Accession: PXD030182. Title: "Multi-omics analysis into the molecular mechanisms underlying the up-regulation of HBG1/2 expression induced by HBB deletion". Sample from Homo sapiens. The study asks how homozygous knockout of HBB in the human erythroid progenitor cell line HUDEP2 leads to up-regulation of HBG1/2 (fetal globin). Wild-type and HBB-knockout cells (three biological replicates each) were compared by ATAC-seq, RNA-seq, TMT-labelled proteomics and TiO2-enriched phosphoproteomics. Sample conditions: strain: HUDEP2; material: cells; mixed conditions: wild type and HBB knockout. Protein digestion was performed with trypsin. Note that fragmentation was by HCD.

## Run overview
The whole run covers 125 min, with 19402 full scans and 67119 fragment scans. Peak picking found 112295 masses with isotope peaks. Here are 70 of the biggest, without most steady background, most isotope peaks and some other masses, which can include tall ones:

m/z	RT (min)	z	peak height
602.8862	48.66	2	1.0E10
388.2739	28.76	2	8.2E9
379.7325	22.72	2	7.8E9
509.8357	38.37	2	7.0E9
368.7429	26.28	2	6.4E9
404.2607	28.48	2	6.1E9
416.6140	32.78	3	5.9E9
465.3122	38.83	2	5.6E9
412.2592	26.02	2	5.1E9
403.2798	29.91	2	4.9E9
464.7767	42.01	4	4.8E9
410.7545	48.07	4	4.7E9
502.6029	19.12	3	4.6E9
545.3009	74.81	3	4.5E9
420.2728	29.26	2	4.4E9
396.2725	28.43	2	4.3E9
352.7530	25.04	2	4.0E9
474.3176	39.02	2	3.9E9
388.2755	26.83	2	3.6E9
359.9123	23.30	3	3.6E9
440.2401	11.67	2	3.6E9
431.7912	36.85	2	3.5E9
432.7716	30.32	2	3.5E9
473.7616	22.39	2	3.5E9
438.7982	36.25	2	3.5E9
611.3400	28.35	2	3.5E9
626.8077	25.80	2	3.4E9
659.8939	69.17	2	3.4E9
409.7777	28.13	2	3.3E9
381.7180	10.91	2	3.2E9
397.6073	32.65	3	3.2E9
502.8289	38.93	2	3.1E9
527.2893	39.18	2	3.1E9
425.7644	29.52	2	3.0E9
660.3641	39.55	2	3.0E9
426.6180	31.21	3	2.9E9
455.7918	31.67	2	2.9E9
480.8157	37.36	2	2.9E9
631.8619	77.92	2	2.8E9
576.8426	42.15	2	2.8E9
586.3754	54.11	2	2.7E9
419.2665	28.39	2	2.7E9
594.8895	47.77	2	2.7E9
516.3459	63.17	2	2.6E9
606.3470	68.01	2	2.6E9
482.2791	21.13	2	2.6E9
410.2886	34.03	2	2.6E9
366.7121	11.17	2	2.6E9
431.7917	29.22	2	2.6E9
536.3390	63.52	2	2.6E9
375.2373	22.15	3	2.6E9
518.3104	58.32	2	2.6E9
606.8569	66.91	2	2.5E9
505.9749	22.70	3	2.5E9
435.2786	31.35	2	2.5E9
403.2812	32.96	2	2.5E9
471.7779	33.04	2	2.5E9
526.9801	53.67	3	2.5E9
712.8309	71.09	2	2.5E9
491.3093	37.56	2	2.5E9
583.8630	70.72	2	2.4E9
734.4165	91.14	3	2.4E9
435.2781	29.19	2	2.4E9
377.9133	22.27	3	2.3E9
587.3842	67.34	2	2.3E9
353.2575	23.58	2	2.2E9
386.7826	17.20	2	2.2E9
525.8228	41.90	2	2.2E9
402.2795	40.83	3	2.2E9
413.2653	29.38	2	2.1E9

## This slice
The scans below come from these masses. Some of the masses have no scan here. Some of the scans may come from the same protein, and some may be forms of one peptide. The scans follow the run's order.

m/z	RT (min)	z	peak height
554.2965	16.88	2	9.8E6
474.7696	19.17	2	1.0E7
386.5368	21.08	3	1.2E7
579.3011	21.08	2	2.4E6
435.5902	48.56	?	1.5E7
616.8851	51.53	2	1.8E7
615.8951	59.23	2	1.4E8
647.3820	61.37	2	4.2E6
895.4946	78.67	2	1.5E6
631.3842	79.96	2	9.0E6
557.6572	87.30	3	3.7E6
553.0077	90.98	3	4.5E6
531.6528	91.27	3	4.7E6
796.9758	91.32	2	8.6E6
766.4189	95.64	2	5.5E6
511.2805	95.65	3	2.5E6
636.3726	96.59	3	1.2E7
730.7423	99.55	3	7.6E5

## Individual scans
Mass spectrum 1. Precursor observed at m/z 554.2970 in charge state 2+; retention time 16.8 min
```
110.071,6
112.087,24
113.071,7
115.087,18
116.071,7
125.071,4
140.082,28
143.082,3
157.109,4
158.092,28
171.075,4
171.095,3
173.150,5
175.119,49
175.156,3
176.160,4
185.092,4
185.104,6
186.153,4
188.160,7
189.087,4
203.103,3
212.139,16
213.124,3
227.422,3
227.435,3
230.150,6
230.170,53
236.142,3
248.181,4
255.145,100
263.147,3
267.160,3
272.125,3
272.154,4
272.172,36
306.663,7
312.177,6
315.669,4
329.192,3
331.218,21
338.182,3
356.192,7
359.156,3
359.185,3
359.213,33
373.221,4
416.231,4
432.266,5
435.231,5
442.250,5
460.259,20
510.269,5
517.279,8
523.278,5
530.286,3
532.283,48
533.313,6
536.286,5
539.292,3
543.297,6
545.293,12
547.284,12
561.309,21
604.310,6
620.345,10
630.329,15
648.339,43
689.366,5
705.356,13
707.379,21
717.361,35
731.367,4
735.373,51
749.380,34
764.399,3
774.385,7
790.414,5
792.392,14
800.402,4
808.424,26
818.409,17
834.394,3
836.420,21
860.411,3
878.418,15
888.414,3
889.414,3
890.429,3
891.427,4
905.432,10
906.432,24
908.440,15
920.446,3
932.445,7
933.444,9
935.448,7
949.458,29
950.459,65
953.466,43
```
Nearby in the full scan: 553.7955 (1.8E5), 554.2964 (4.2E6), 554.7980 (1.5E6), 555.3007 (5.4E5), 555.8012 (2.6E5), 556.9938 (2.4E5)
Proposed peptides:
- (tmt)-ETTSSTPR, 99%
From: Nuclear valosin-containing protein-like (NVL, O15381)
Assignments:
* 112.087 = imm R-NH3
* 157.109 = y1-H2O
* 158.092 = y1-NH3
* 171.075 = internal TS-H2O
* 175.119 = y1
* 185.092 = internal TT-H2O
* 189.087 = internal TS
* 203.103 = internal TT
* 230.170 = tag ion
* 255.145 = y2-NH3
* 272.172 = y2
* 331.218 = a1
* 356.192 = y3-NH3
* 359.213 = b1
* 373.221 = y3
* 432.266 = a2
* 442.250 = b2-H2O
* 460.259 = b2
* 533.313 = a3
* 543.297 = b3-H2O
* 545.293 = precursor-H2O^2
* 547.284 = y5
* 561.309 = b3
* 620.345 = a4
* 630.329 = b4-H2O
* 648.339 = b4
* 707.379 = a5
* 717.361 = b5-H2O
* 731.367 = y7-H2O
* 735.373 = b5
* 749.380 = y7
* 808.424 = a6
* 818.409 = b6-H2O
* 836.420 = b6

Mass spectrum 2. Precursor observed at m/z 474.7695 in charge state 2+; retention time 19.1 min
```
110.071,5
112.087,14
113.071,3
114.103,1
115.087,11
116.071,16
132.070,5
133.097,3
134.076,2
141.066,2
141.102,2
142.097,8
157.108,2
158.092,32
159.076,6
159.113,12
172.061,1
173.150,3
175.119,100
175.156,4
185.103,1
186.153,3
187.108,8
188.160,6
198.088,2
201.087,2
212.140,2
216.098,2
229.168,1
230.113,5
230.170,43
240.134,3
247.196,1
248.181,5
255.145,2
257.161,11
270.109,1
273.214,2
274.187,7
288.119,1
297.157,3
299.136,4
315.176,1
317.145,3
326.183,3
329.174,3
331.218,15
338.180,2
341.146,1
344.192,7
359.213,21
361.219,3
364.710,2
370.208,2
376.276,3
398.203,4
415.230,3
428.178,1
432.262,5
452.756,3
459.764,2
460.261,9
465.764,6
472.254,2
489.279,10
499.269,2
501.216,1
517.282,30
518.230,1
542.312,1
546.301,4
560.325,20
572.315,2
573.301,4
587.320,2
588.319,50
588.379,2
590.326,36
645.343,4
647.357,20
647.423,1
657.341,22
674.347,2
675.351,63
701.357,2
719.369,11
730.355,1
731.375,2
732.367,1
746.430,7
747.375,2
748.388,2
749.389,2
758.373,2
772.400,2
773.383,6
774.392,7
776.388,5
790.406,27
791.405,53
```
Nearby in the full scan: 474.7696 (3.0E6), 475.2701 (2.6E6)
Proposed peptides:
- (tmt)-ETGASVR, 99%
From: Nuclear valosin-containing protein-like (NVL, O15381)
Assignments:
* 112.087 = imm R-NH3
* 141.066 = internal TG-H2O
* 157.108 = y1-H2O
* 158.092 = y1-NH3
* 159.076 = internal TG
* 159.113 = internal SV-CO
* 175.119 = y1
* 187.108 = internal SV
* 198.088 = internal GAS-H2O
* 216.098 = internal GAS
* 230.113 = internal TGA
* 230.170 = tag ion
* 257.161 = y2-NH3
* 274.187 = y2
* 317.145 = internal TGAS
* 331.218 = a1
* 344.192 = y3-NH3
* 359.213 = b1
* 361.219 = y3
* 415.230 = y4-NH3
* 460.261 = b2
* 465.764 = precursor-H2O^2
* 472.254 = y5-NH3
* 489.279 = y5
* 499.269 = b3-H2O
* 517.282 = b3
* 560.325 = a4
* 572.315 = y6-H2O
* 573.301 = y6-NH3
* 588.319 = b4
* 590.326 = y6
* 647.357 = a5
* 657.341 = b5-H2O
* 675.351 = b5

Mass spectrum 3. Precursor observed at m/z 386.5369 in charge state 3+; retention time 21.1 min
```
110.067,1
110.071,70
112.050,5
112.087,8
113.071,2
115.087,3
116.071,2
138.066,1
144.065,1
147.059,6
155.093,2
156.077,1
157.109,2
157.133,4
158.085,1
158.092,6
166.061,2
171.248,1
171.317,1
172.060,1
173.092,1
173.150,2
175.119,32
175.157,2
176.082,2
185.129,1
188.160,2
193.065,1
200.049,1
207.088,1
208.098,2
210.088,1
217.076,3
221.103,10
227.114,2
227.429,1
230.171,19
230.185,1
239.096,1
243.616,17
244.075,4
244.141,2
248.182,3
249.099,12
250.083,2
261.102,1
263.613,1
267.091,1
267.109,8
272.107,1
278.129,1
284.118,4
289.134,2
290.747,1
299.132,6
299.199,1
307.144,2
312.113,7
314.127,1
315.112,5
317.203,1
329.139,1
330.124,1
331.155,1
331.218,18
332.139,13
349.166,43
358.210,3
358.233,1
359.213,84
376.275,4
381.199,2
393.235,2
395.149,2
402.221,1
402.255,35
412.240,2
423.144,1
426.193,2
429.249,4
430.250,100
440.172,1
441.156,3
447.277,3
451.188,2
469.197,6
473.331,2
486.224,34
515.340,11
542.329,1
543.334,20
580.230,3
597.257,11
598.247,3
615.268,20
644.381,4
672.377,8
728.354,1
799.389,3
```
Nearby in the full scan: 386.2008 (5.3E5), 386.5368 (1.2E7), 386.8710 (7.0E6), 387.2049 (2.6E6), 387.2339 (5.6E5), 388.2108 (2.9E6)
Proposed peptides:
- [+229.1629]-EAIEHC[+71.0371]R, 90%
From: Zinc finger protein neuro-d4 (DPF1, Q92782) (or a close relative)
Assignments:
* 110.071 = imm H
* 112.087 = imm R-NH3
* 157.109 = y1-H2O
* 157.133 = internal AI-CO
* 158.092 = y1-NH3
* 175.119 = y1
* 185.129 = internal AI
* 230.171 = tag ion
* 243.616 = y3^2
* 249.099 = internal EH-H2O
* 267.109 = internal EH
* 284.118 = internal HC[+71.0371]-CO
* 299.132 = y4-H2O^2
* 312.113 = internal HC[+71.0371]
* 331.155 = y2-H2O
* 331.218 = a1
* 332.139 = y2-NH3
* 349.166 = y2
* 359.213 = b1
* 402.255 = a2
* 412.240 = b2-H2O
* 423.144 = internal EHC[+71.0371]-H2O
* 430.250 = b2
* 441.156 = internal EHC[+71.0371]
* 469.197 = y3-NH3
* 486.224 = y3
* 515.340 = a3
* 543.334 = b3
* 597.257 = y4-H2O
* 615.268 = y4
* 644.381 = a4
* 672.377 = b4
* 728.354 = y5
* 799.389 = y6

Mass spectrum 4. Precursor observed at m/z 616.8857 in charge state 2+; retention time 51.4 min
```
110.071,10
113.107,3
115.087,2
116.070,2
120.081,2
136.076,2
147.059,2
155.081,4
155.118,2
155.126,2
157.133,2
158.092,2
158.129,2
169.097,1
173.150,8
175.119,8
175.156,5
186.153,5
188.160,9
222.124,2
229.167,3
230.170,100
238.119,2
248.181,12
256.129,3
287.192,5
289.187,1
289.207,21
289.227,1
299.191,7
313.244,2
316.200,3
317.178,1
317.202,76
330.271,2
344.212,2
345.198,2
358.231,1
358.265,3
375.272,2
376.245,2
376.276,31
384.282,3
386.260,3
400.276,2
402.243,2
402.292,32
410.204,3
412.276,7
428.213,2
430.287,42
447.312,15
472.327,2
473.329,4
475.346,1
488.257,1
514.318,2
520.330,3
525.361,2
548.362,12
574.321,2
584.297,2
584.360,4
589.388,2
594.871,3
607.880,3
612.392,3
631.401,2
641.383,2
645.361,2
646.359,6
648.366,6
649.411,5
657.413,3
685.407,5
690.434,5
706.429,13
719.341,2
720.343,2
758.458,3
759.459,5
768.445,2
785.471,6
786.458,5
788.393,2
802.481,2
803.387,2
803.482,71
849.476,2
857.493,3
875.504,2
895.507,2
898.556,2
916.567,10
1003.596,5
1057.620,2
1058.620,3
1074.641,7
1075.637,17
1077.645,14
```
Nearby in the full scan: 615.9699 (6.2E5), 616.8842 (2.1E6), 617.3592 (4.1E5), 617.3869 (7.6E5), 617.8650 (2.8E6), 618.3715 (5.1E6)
Proposed peptides:
- (tmt)-SLPGTTAK(tmt), 99%
From: Protein Niban 2 (NIBAN2, Q96TA1)
Assignments:
* 155.081 = internal PG
* 230.170 = tag ion
* 238.119 = internal PGT-H2O
* 256.129 = internal PGT
* 289.207 = a1
* 316.200 = y4-H2O^2
* 317.202 = b1
* 358.265 = y1-H2O
* 376.276 = y1
* 402.243 = y6^2
* 402.292 = a2
* 412.276 = b2-H2O
* 428.213 = internal PGTTA
* 430.287 = b2
* 447.312 = y2
* 548.362 = y3
* 584.360 = b4
* 607.880 = precursor-H2O^2
* 631.401 = y4-H2O
* 649.411 = y4
* 657.413 = a5
* 685.407 = b5
* 706.429 = y5
* 758.458 = a6
* 768.445 = b6-H2O
* 785.471 = y6-H2O
* 786.458 = b6
* 803.482 = y6
* 857.493 = b7
* 898.556 = y7-H2O
* 916.567 = y7

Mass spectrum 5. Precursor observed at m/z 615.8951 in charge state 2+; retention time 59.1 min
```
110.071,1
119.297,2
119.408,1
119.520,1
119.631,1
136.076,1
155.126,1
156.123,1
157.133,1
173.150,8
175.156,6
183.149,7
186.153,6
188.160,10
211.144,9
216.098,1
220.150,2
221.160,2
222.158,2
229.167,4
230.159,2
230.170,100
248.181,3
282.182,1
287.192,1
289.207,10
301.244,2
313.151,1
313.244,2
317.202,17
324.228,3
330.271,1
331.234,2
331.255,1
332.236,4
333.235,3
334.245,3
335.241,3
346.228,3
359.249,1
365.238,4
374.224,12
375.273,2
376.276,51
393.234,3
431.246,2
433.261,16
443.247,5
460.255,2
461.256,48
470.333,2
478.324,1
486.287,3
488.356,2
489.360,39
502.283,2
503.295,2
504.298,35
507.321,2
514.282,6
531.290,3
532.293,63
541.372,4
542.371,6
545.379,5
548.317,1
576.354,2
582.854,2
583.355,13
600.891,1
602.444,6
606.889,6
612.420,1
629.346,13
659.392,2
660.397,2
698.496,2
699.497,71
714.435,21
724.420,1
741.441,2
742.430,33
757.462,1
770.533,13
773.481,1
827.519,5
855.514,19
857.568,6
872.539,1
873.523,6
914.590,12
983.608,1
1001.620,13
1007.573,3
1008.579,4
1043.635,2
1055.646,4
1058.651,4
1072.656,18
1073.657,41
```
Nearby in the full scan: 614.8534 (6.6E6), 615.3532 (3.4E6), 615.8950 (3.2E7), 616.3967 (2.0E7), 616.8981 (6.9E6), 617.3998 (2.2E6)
Proposed peptides:
- (tmt)-SGSAPILK(tmt), 99%
From: Protein Niban 2 (NIBAN2, Q96TA1)
Assignments:
* 183.149 = internal PI-CO
* 211.144 = internal PI
* 216.098 = internal GSA
* 230.170 = tag ion
* 282.182 = internal API
* 289.207 = a1
* 313.151 = internal GSAP
* 317.202 = b1
* 324.228 = internal PIL
* 346.228 = a2
* 359.249 = y1-NH3
* 374.224 = b2
* 376.276 = y1
* 433.261 = a3
* 443.247 = b3-H2O
* 461.256 = b3
* 489.360 = y2
* 504.298 = a4
* 514.282 = b4-H2O
* 532.293 = b4
* 602.444 = y3
* 606.889 = precursor-H2O^2
* 629.346 = b5
* 699.497 = y4
* 714.435 = a6
* 724.420 = b6-H2O
* 742.430 = b6
* 770.533 = y5
* 827.519 = a7
* 855.514 = b7
* 857.568 = y6
* 914.590 = y7

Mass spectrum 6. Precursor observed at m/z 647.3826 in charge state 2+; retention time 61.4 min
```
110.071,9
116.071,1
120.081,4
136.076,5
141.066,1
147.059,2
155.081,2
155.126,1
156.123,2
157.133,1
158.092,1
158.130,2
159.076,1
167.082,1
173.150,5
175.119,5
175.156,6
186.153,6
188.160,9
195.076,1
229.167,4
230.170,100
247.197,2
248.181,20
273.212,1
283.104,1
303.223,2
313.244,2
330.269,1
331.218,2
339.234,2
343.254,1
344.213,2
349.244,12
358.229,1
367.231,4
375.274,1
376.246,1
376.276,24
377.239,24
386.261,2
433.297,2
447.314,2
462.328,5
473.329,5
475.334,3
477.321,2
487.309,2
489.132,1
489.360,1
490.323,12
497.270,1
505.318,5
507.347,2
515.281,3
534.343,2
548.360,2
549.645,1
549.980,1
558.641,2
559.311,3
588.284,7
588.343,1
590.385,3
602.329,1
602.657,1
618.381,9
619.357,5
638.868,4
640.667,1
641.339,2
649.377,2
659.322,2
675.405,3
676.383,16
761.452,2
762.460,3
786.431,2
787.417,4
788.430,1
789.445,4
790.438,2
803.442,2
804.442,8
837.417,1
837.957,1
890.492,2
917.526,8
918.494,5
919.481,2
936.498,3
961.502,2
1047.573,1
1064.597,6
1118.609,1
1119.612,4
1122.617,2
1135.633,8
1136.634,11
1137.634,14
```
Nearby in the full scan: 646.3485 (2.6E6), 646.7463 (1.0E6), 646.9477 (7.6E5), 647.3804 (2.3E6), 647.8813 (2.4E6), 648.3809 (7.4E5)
Proposed peptides:
- (tmt)-FIENANK(tmt), 80%
- something else, 20%
From: Glutamine and serine-rich protein 1 (QSER1, Q2KHR3), if the peptide is right
Assignments:
* 120.081 = imm F
* 230.170 = tag ion
* 349.244 = a1
* 376.276 = y1
* 377.239 = b1
* 462.328 = a2
* 490.323 = b2
* 619.357 = b3
* 638.868 = precursor-NH3^2
* 675.405 = y4
* 786.431 = b5-H2O
* 787.417 = b5-NH3
* 804.442 = b5
* 890.492 = a6
* 917.526 = y6
* 918.494 = b6

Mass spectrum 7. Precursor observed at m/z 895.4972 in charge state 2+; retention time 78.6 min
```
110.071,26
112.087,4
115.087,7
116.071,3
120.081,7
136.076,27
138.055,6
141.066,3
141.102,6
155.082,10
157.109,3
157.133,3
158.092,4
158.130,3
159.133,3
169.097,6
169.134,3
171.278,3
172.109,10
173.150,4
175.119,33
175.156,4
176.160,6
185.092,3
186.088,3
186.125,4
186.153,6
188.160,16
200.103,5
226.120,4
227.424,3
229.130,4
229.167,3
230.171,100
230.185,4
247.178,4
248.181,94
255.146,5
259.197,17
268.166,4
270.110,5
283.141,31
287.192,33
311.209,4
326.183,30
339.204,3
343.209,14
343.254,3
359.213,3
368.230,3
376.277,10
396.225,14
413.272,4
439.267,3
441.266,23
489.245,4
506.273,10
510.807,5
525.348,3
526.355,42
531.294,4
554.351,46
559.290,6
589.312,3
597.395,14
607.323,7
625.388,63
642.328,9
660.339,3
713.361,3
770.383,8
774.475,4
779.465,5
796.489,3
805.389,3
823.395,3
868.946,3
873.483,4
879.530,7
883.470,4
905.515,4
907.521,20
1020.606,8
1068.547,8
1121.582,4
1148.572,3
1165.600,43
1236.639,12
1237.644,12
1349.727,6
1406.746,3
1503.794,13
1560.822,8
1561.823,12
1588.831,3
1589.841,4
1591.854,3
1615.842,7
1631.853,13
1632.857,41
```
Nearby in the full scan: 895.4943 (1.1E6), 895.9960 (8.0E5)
Proposed peptides:
- (tmt)-GPGLAPGQIYTYPAR, 50%
- (tmt)-GPGLAPGQLYTYPAR, 50%
From: Zinc finger protein neuro-d4 (DPF1, Q92782) (or a close relative)
Assignments, taking the likeliest candidate:
* 112.087 = imm R-NH3
* 136.076 = imm Y
* 141.102 = internal AP-CO
* 155.082 = internal PG
* 157.109 = y1-H2O
* 158.092 = y1-NH3
* 169.097 = internal AP
* 175.119 = y1
* 186.088 = internal GQ
* 226.120 = internal APG
* 229.130 = y2-NH3
* 230.171 = tag ion
* 259.197 = a1
* 268.166 = internal PGL
* 283.141 = internal PGQ
* 287.192 = b1
* 326.183 = y3-NH3
* 339.204 = internal PGLA
* 343.209 = y3
* 396.225 = internal PGQI
* 413.272 = a3
* 441.266 = b3
* 489.245 = y4-NH3
* 506.273 = y4
* 526.355 = a4
* 554.351 = b4
* 559.290 = internal PGQIY
* 589.312 = y5-H2O
* 597.395 = a5
* 607.323 = y5
* 625.388 = b5
* 660.339 = internal PGQIYT
* 770.383 = y6
* 779.465 = b7
* 879.530 = a8
* 883.470 = y7
* 907.521 = b8
* 1020.606 = b9
* 1068.547 = y9
* 1148.572 = y10-NH3
* 1165.600 = y10
* 1236.639 = y11
* 1237.644 = y11+i
* 1349.727 = y12
* 1406.746 = y13
* 1503.794 = y14

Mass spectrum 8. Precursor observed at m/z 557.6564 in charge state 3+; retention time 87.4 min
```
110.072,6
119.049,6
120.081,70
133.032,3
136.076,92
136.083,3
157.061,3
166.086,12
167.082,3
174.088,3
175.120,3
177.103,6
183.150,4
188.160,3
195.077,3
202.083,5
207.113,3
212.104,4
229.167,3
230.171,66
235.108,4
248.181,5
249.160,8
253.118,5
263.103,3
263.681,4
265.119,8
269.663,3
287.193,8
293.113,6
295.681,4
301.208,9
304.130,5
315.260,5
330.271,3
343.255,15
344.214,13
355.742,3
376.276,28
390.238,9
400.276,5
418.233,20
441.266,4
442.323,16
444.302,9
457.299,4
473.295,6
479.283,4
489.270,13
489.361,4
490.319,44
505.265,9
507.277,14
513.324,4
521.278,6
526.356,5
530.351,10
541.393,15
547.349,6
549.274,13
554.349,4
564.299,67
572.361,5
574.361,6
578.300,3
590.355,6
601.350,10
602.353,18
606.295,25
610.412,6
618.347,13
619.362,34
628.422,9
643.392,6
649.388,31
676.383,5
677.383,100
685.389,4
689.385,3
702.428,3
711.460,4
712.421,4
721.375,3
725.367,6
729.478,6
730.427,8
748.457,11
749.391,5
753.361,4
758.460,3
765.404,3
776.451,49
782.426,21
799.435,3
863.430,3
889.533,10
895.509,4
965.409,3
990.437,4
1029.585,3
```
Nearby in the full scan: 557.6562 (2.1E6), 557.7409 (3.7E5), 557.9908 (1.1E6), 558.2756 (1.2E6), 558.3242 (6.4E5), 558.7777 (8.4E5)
Proposed peptides:
- (tmt)-NYGLVLYENK(tmt), 99%
From: Protein Niban 2 (NIBAN2, Q96TA1)
Assignments:
* 136.076 = imm Y
* 230.171 = tag ion
* 265.119 = internal YE-CO
* 293.113 = internal YE
* 344.214 = b1
* 376.276 = y1
* 473.295 = y2-NH3
* 479.283 = a2
* 489.270 = b2-H2O
* 490.319 = y2
* 505.265 = internal VLYE
* 507.277 = b2
* 564.299 = b3
* 601.350 = y3-H2O
* 619.362 = y3
* 649.388 = a4
* 677.383 = b4
* 748.457 = a5
* 765.404 = y4-NH3
* 776.451 = b5
* 782.426 = y4
* 889.533 = b6
* 895.509 = y5

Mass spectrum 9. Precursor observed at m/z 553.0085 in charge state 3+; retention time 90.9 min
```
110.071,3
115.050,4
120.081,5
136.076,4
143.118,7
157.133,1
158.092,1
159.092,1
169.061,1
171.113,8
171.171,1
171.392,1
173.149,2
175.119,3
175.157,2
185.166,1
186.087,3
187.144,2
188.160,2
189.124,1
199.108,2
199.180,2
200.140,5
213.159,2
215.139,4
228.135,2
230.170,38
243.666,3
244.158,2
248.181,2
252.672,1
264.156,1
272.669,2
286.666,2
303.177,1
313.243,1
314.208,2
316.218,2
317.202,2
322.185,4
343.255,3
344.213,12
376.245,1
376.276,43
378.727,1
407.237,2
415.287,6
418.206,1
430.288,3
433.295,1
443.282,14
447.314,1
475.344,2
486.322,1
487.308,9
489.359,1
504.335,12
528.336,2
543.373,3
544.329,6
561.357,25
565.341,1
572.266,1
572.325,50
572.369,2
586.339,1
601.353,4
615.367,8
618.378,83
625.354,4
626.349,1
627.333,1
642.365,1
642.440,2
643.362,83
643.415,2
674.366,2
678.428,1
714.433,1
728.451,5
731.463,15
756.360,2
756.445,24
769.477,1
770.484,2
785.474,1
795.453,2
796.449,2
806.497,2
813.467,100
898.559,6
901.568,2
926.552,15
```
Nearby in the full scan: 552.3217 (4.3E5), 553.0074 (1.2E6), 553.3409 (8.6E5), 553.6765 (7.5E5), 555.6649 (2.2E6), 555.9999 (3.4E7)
Proposed peptides:
- (tmt)-NVEAIGLLGGQK(tmt), 99%
From: Ubiquitin carboxyl-terminal hydrolase 1 (USP1, O94782)
Assignments:
* 115.050 = internal GG
* 143.118 = internal IG-CO
* 158.092 = internal GQ-CO
* 171.113 = internal IG
* 186.087 = internal GQ
* 228.135 = internal LGG
* 230.170 = tag ion
* 244.158 = y2-NH3^2
* 252.672 = y2^2
* 272.669 = y3-NH3^2
* 316.218 = a1
* 344.213 = b1
* 376.276 = y1
* 415.287 = a2
* 443.282 = b2
* 486.322 = y2-H2O
* 487.308 = y2-NH3
* 504.335 = y2
* 544.329 = a3
* 561.357 = y3
* 572.325 = b3
* 601.353 = y4-NH3
* 615.367 = a4
* 618.378 = y4
* 625.354 = b4-H2O
* 643.362 = b4
* 714.433 = y5-NH3
* 728.451 = a5
* 731.463 = y5
* 756.445 = b5
* 785.474 = a6
* 795.453 = b6-H2O
* 813.467 = b6
* 898.559 = a7
* 901.568 = y7
* 926.552 = b7

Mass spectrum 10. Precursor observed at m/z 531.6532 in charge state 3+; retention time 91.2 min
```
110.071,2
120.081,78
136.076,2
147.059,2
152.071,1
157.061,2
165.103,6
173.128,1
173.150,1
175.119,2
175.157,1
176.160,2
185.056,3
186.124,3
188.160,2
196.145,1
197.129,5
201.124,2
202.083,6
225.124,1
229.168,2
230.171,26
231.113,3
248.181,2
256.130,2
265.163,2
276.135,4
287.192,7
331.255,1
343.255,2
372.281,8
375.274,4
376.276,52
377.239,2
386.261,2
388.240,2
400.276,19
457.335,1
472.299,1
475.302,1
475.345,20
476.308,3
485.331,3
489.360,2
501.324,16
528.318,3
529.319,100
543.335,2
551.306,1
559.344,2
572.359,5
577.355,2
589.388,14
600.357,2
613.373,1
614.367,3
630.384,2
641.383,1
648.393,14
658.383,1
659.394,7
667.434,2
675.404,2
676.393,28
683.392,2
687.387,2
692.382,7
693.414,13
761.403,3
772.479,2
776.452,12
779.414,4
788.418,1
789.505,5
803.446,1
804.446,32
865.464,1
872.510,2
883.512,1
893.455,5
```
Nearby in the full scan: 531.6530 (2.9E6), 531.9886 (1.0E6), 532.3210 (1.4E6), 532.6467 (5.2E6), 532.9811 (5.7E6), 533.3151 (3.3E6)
Proposed peptides:
- (tmt)-GLEFQISNVK(tmt), 99%
From: Nuclear valosin-containing protein-like (NVL, O15381)
Assignments:
* 120.081 = imm F
* 173.128 = internal IS-CO
* 201.124 = internal IS
* 202.083 = internal SN
* 230.171 = tag ion
* 276.135 = internal FQ
* 287.192 = b1
* 372.281 = a2
* 376.276 = y1
* 400.276 = b2
* 457.335 = y2-H2O
* 475.345 = y2
* 501.324 = a3
* 529.319 = b3
* 572.359 = y3-NH3
* 589.388 = y3
* 648.393 = a4
* 658.383 = b4-H2O
* 659.394 = y4-NH3
* 676.393 = b4
* 772.479 = y5-NH3
* 776.452 = a5
* 789.505 = y5
* 804.446 = b5

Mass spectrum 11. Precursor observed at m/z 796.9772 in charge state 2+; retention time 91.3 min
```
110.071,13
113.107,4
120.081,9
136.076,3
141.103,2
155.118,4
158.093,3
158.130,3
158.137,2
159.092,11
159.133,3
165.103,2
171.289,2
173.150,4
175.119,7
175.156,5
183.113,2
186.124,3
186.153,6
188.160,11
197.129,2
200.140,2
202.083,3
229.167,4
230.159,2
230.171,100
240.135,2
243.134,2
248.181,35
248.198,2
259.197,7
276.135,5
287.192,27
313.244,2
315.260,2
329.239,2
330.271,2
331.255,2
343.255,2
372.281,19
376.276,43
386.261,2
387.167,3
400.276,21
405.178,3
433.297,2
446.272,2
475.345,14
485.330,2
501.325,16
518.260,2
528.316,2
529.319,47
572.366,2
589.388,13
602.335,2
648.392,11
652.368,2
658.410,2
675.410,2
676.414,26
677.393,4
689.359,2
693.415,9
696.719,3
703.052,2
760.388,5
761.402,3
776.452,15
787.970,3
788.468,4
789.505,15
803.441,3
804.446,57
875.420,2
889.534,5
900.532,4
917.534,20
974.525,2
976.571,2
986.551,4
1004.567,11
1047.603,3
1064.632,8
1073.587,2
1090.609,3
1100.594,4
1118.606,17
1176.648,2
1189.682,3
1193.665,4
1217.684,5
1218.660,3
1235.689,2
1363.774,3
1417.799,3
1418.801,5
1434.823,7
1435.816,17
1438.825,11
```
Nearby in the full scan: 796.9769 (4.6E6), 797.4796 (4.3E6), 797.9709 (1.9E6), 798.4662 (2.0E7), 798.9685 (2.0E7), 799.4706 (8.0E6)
Same neutral mass as scan 10, in a different charge state and at about the same time. Shared peaks include scan 10's b1, b2, b3, b5, y1, y2, y3 and y5.
Proposed peptides:
- (tmt)-GLEFQISNVK(tmt), 99%
From: Nuclear valosin-containing protein-like (NVL, O15381)
Assignments:
* 120.081 = imm F
* 202.083 = internal SN
* 230.171 = tag ion
* 243.134 = internal LE
* 259.197 = a1
* 276.135 = internal FQ
* 287.192 = b1
* 372.281 = a2
* 376.276 = y1
* 387.167 = internal EFQ-H2O
* 400.276 = b2
* 405.178 = internal EFQ
* 475.345 = y2
* 501.325 = a3
* 518.260 = internal LEFQ
* 529.319 = b3
* 572.366 = y3-NH3
* 589.388 = y3
* 658.410 = y4-H2O
* 676.414 = y4
* 776.452 = a5
* 787.970 = precursor-H2O^2
* 788.468 = precursor-NH3^2
* 789.505 = y5
* 804.446 = b5
* 889.534 = a6
* 900.532 = y6-NH3
* 917.534 = b6
* 976.571 = a7
* 986.551 = b7-H2O
* 1004.567 = b7
* 1047.603 = y7-NH3
* 1064.632 = y7
* 1090.609 = a8
* 1100.594 = b8-H2O
* 1118.606 = b8
* 1176.648 = y8-NH3
* 1189.682 = a9
* 1193.665 = y8
* 1217.684 = b9

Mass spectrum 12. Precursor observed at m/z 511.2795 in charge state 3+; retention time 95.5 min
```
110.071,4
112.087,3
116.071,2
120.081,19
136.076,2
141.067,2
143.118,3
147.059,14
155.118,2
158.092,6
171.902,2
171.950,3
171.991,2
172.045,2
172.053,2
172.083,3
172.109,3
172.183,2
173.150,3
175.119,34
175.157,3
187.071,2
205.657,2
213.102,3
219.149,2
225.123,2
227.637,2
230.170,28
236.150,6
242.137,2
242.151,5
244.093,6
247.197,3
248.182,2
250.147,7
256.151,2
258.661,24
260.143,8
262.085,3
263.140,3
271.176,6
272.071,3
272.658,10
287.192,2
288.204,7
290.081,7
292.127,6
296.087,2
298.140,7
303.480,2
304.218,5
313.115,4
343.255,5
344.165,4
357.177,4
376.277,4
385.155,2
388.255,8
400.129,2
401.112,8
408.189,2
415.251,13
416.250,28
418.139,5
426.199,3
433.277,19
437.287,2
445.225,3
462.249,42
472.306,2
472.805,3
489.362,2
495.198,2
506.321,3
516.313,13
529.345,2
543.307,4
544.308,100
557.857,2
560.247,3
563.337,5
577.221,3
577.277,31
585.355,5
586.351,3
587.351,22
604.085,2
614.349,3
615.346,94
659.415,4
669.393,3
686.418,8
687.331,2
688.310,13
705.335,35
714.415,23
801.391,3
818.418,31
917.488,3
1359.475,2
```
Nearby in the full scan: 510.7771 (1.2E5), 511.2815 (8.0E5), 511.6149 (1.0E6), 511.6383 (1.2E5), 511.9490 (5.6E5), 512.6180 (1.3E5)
Proposed peptides:
- [+229.1629]-WQAVLQDC[+71.0371]IR, 90%
From: Protein Niban 2 (NIBAN2, Q96TA1)
Assignments:
* 112.087 = imm R-NH3
* 158.092 = y1-NH3
* 175.119 = y1
* 230.170 = tag ion
* 242.151 = internal LQ
* 244.093 = internal QD
* 262.085 = internal DC[+71.0371]-CO
* 271.176 = y2-NH3
* 288.204 = y2
* 290.081 = internal DC[+71.0371]
* 344.165 = y5-H2O^2
* 357.177 = internal LQD
* 388.255 = a1
* 416.250 = b1
* 418.139 = internal QDC[+71.0371]
* 445.225 = y3-NH3
* 462.249 = y3
* 516.313 = a2
* 544.308 = b2
* 560.247 = y4-NH3
* 577.277 = y4
* 587.351 = a3
* 615.346 = b3
* 686.418 = a4
* 687.331 = y5-H2O
* 688.310 = y5-NH3
* 705.335 = y5
* 714.415 = b4
* 801.391 = y6-NH3
* 818.418 = y6
* 917.488 = y7

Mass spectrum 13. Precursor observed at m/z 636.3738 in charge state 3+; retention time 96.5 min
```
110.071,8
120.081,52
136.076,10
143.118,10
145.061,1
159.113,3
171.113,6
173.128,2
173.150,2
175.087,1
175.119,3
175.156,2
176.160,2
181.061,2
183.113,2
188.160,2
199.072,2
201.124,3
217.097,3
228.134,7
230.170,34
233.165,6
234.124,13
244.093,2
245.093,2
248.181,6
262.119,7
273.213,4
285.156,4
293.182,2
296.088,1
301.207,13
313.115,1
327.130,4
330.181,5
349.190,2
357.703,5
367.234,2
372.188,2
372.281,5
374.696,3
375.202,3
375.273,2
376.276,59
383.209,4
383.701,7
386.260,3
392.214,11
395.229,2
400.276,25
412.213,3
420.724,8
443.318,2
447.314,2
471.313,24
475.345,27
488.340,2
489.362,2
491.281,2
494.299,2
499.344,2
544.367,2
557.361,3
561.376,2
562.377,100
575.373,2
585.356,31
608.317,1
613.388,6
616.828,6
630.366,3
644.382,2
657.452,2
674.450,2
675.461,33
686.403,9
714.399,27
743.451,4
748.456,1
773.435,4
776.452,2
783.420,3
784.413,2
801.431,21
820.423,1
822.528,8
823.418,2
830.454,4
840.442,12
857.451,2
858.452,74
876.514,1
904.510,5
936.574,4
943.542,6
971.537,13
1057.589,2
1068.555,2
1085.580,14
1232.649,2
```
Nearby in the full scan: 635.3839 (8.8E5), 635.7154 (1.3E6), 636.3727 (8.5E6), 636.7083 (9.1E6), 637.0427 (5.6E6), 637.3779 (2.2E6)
Proposed peptides:
- (tmt)-AVANESGLNFISVK(tmt), 99%
From: Nuclear valosin-containing protein-like (NVL, O15381)
Assignments:
* 120.081 = imm F
* 143.118 = internal VA-CO
* 145.061 = internal SG
* 171.113 = internal VA
* 173.128 = internal IS-CO
* 183.113 = internal IS-H2O
* 201.124 = internal IS
* 228.134 = internal LN
* 230.170 = tag ion
* 234.124 = internal NF-CO
* 244.093 = internal NE
* 262.119 = internal NF
* 273.213 = a1
* 285.156 = internal VAN
* 301.207 = b1
* 372.188 = internal SGLN
* 372.281 = a2
* 375.202 = internal LNF
* 376.276 = y1
* 400.276 = b2
* 443.318 = a3
* 471.313 = b3
* 475.345 = y2
* 544.367 = y3-H2O
* 557.361 = a4
* 562.377 = y3
* 585.356 = b4
* 630.366 = precursor-H2O^3
* 657.452 = y4-H2O
* 675.461 = y4
* 686.403 = a5
* 714.399 = b5
* 773.435 = a6
* 783.420 = b6-H2O
* 801.431 = b6
* 822.528 = y5
* 830.454 = a7
* 840.442 = b7-H2O
* 858.452 = b7
* 936.574 = y6
* 943.542 = a8
* 971.537 = b8
* 1057.589 = a9
* 1068.555 = b9-NH3
* 1085.580 = b9
* 1232.649 = b10

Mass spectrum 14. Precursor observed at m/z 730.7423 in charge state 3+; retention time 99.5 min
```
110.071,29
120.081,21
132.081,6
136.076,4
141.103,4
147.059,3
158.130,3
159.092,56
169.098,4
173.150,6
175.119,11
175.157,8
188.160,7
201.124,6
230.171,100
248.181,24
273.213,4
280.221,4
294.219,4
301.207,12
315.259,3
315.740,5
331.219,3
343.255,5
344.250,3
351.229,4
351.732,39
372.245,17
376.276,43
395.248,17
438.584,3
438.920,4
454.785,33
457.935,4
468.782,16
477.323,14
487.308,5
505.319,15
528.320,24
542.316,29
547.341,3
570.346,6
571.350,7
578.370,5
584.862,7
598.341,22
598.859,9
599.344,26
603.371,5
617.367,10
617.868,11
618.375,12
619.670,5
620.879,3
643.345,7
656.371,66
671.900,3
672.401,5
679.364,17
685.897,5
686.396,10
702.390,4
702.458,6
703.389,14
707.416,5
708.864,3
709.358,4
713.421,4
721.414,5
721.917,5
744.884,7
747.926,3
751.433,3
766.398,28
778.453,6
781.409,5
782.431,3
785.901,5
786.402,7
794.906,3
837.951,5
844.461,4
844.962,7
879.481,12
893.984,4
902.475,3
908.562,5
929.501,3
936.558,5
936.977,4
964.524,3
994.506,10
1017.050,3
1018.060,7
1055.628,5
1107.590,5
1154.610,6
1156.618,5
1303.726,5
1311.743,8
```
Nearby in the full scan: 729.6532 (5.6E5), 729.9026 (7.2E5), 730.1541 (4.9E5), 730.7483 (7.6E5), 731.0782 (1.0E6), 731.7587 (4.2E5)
Proposed peptides:
- [+229.1629]-K[+229.1629]DSFFLDLSC[+71.0371]EK[+229.1629], 90%
From: Nuclear valosin-containing protein-like (NVL, O15381)
Assignments:
* 120.081 = imm F
* 230.171 = tag ion
* 294.219 = b1^2
* 351.732 = b2^2
* 376.276 = y1
* 395.248 = b3^2
* 468.782 = b4^2
* 487.308 = y2-H2O
* 505.319 = y2
* 542.316 = b5^2
* 598.859 = b6^2
* 656.371 = b7^2
* 679.364 = y3
* 702.458 = b2
* 744.884 = y10^2
* 766.398 = y4
* 879.481 = y5
* 908.562 = a4
* 936.558 = b4
* 994.506 = y6
* 1107.590 = y7
* 1311.743 = b7

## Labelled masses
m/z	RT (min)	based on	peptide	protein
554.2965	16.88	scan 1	(tmt)-ETTSSTPR	NVL
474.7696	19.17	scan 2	(tmt)-ETGASVR	NVL
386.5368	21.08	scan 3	[+229.1629]-EAIEHC[+71.0371]R	DPF1 (or a close relative)
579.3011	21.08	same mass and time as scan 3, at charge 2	[+229.1629]-EAIEHC[+71.0371]R	DPF1 (or a close relative)
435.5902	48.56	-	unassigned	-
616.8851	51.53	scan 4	(tmt)-SLPGTTAK(tmt)	NIBAN2
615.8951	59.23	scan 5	(tmt)-SGSAPILK(tmt)	NIBAN2
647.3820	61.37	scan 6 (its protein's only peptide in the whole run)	(tmt)-FIENANK(tmt) (uncertain)	QSER1, if the peptide is right (rests on one peptide)
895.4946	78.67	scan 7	(tmt)-GPGLAPGQIYTYPAR (I or L uncertain)	DPF1 (or a close relative)
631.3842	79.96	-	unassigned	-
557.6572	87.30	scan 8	(tmt)-NYGLVLYENK(tmt)	NIBAN2
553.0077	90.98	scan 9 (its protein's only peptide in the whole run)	(tmt)-NVEAIGLLGGQK(tmt)	USP1 (rests on one peptide)
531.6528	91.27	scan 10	(tmt)-GLEFQISNVK(tmt)	NVL
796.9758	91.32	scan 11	(tmt)-GLEFQISNVK(tmt)	NVL
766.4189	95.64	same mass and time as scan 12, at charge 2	[+229.1629]-WQAVLQDC[+71.0371]IR	NIBAN2
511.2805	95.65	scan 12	[+229.1629]-WQAVLQDC[+71.0371]IR	NIBAN2
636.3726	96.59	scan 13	(tmt)-AVANESGLNFISVK(tmt)	NVL
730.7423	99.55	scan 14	[+229.1629]-K[+229.1629]DSFFLDLSC[+71.0371]EK[+229.1629]	NVL

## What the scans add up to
- Scans 1, 2, 10, 11, 13 and 14: 5 peptides of Nuclear valosin-containing protein-like (NVL, O15381). These scans cover residues 145-152, 183-194, 254-263, 634-647 and 694-700 of its 856 residues.
- Scans 3 and 7: 2 peptides of Zinc finger protein neuro-d4 (DPF1, Q92782). These scans cover residues 18-24 and 62-76 of its 387 residues. Each could also come from a close relative.
- Scans 4, 5, 8 and 12: 4 peptides of Protein Niban 2 (NIBAN2, Q96TA1). These scans cover residues 95-104, 138-153 and 183-192 of its 746 residues.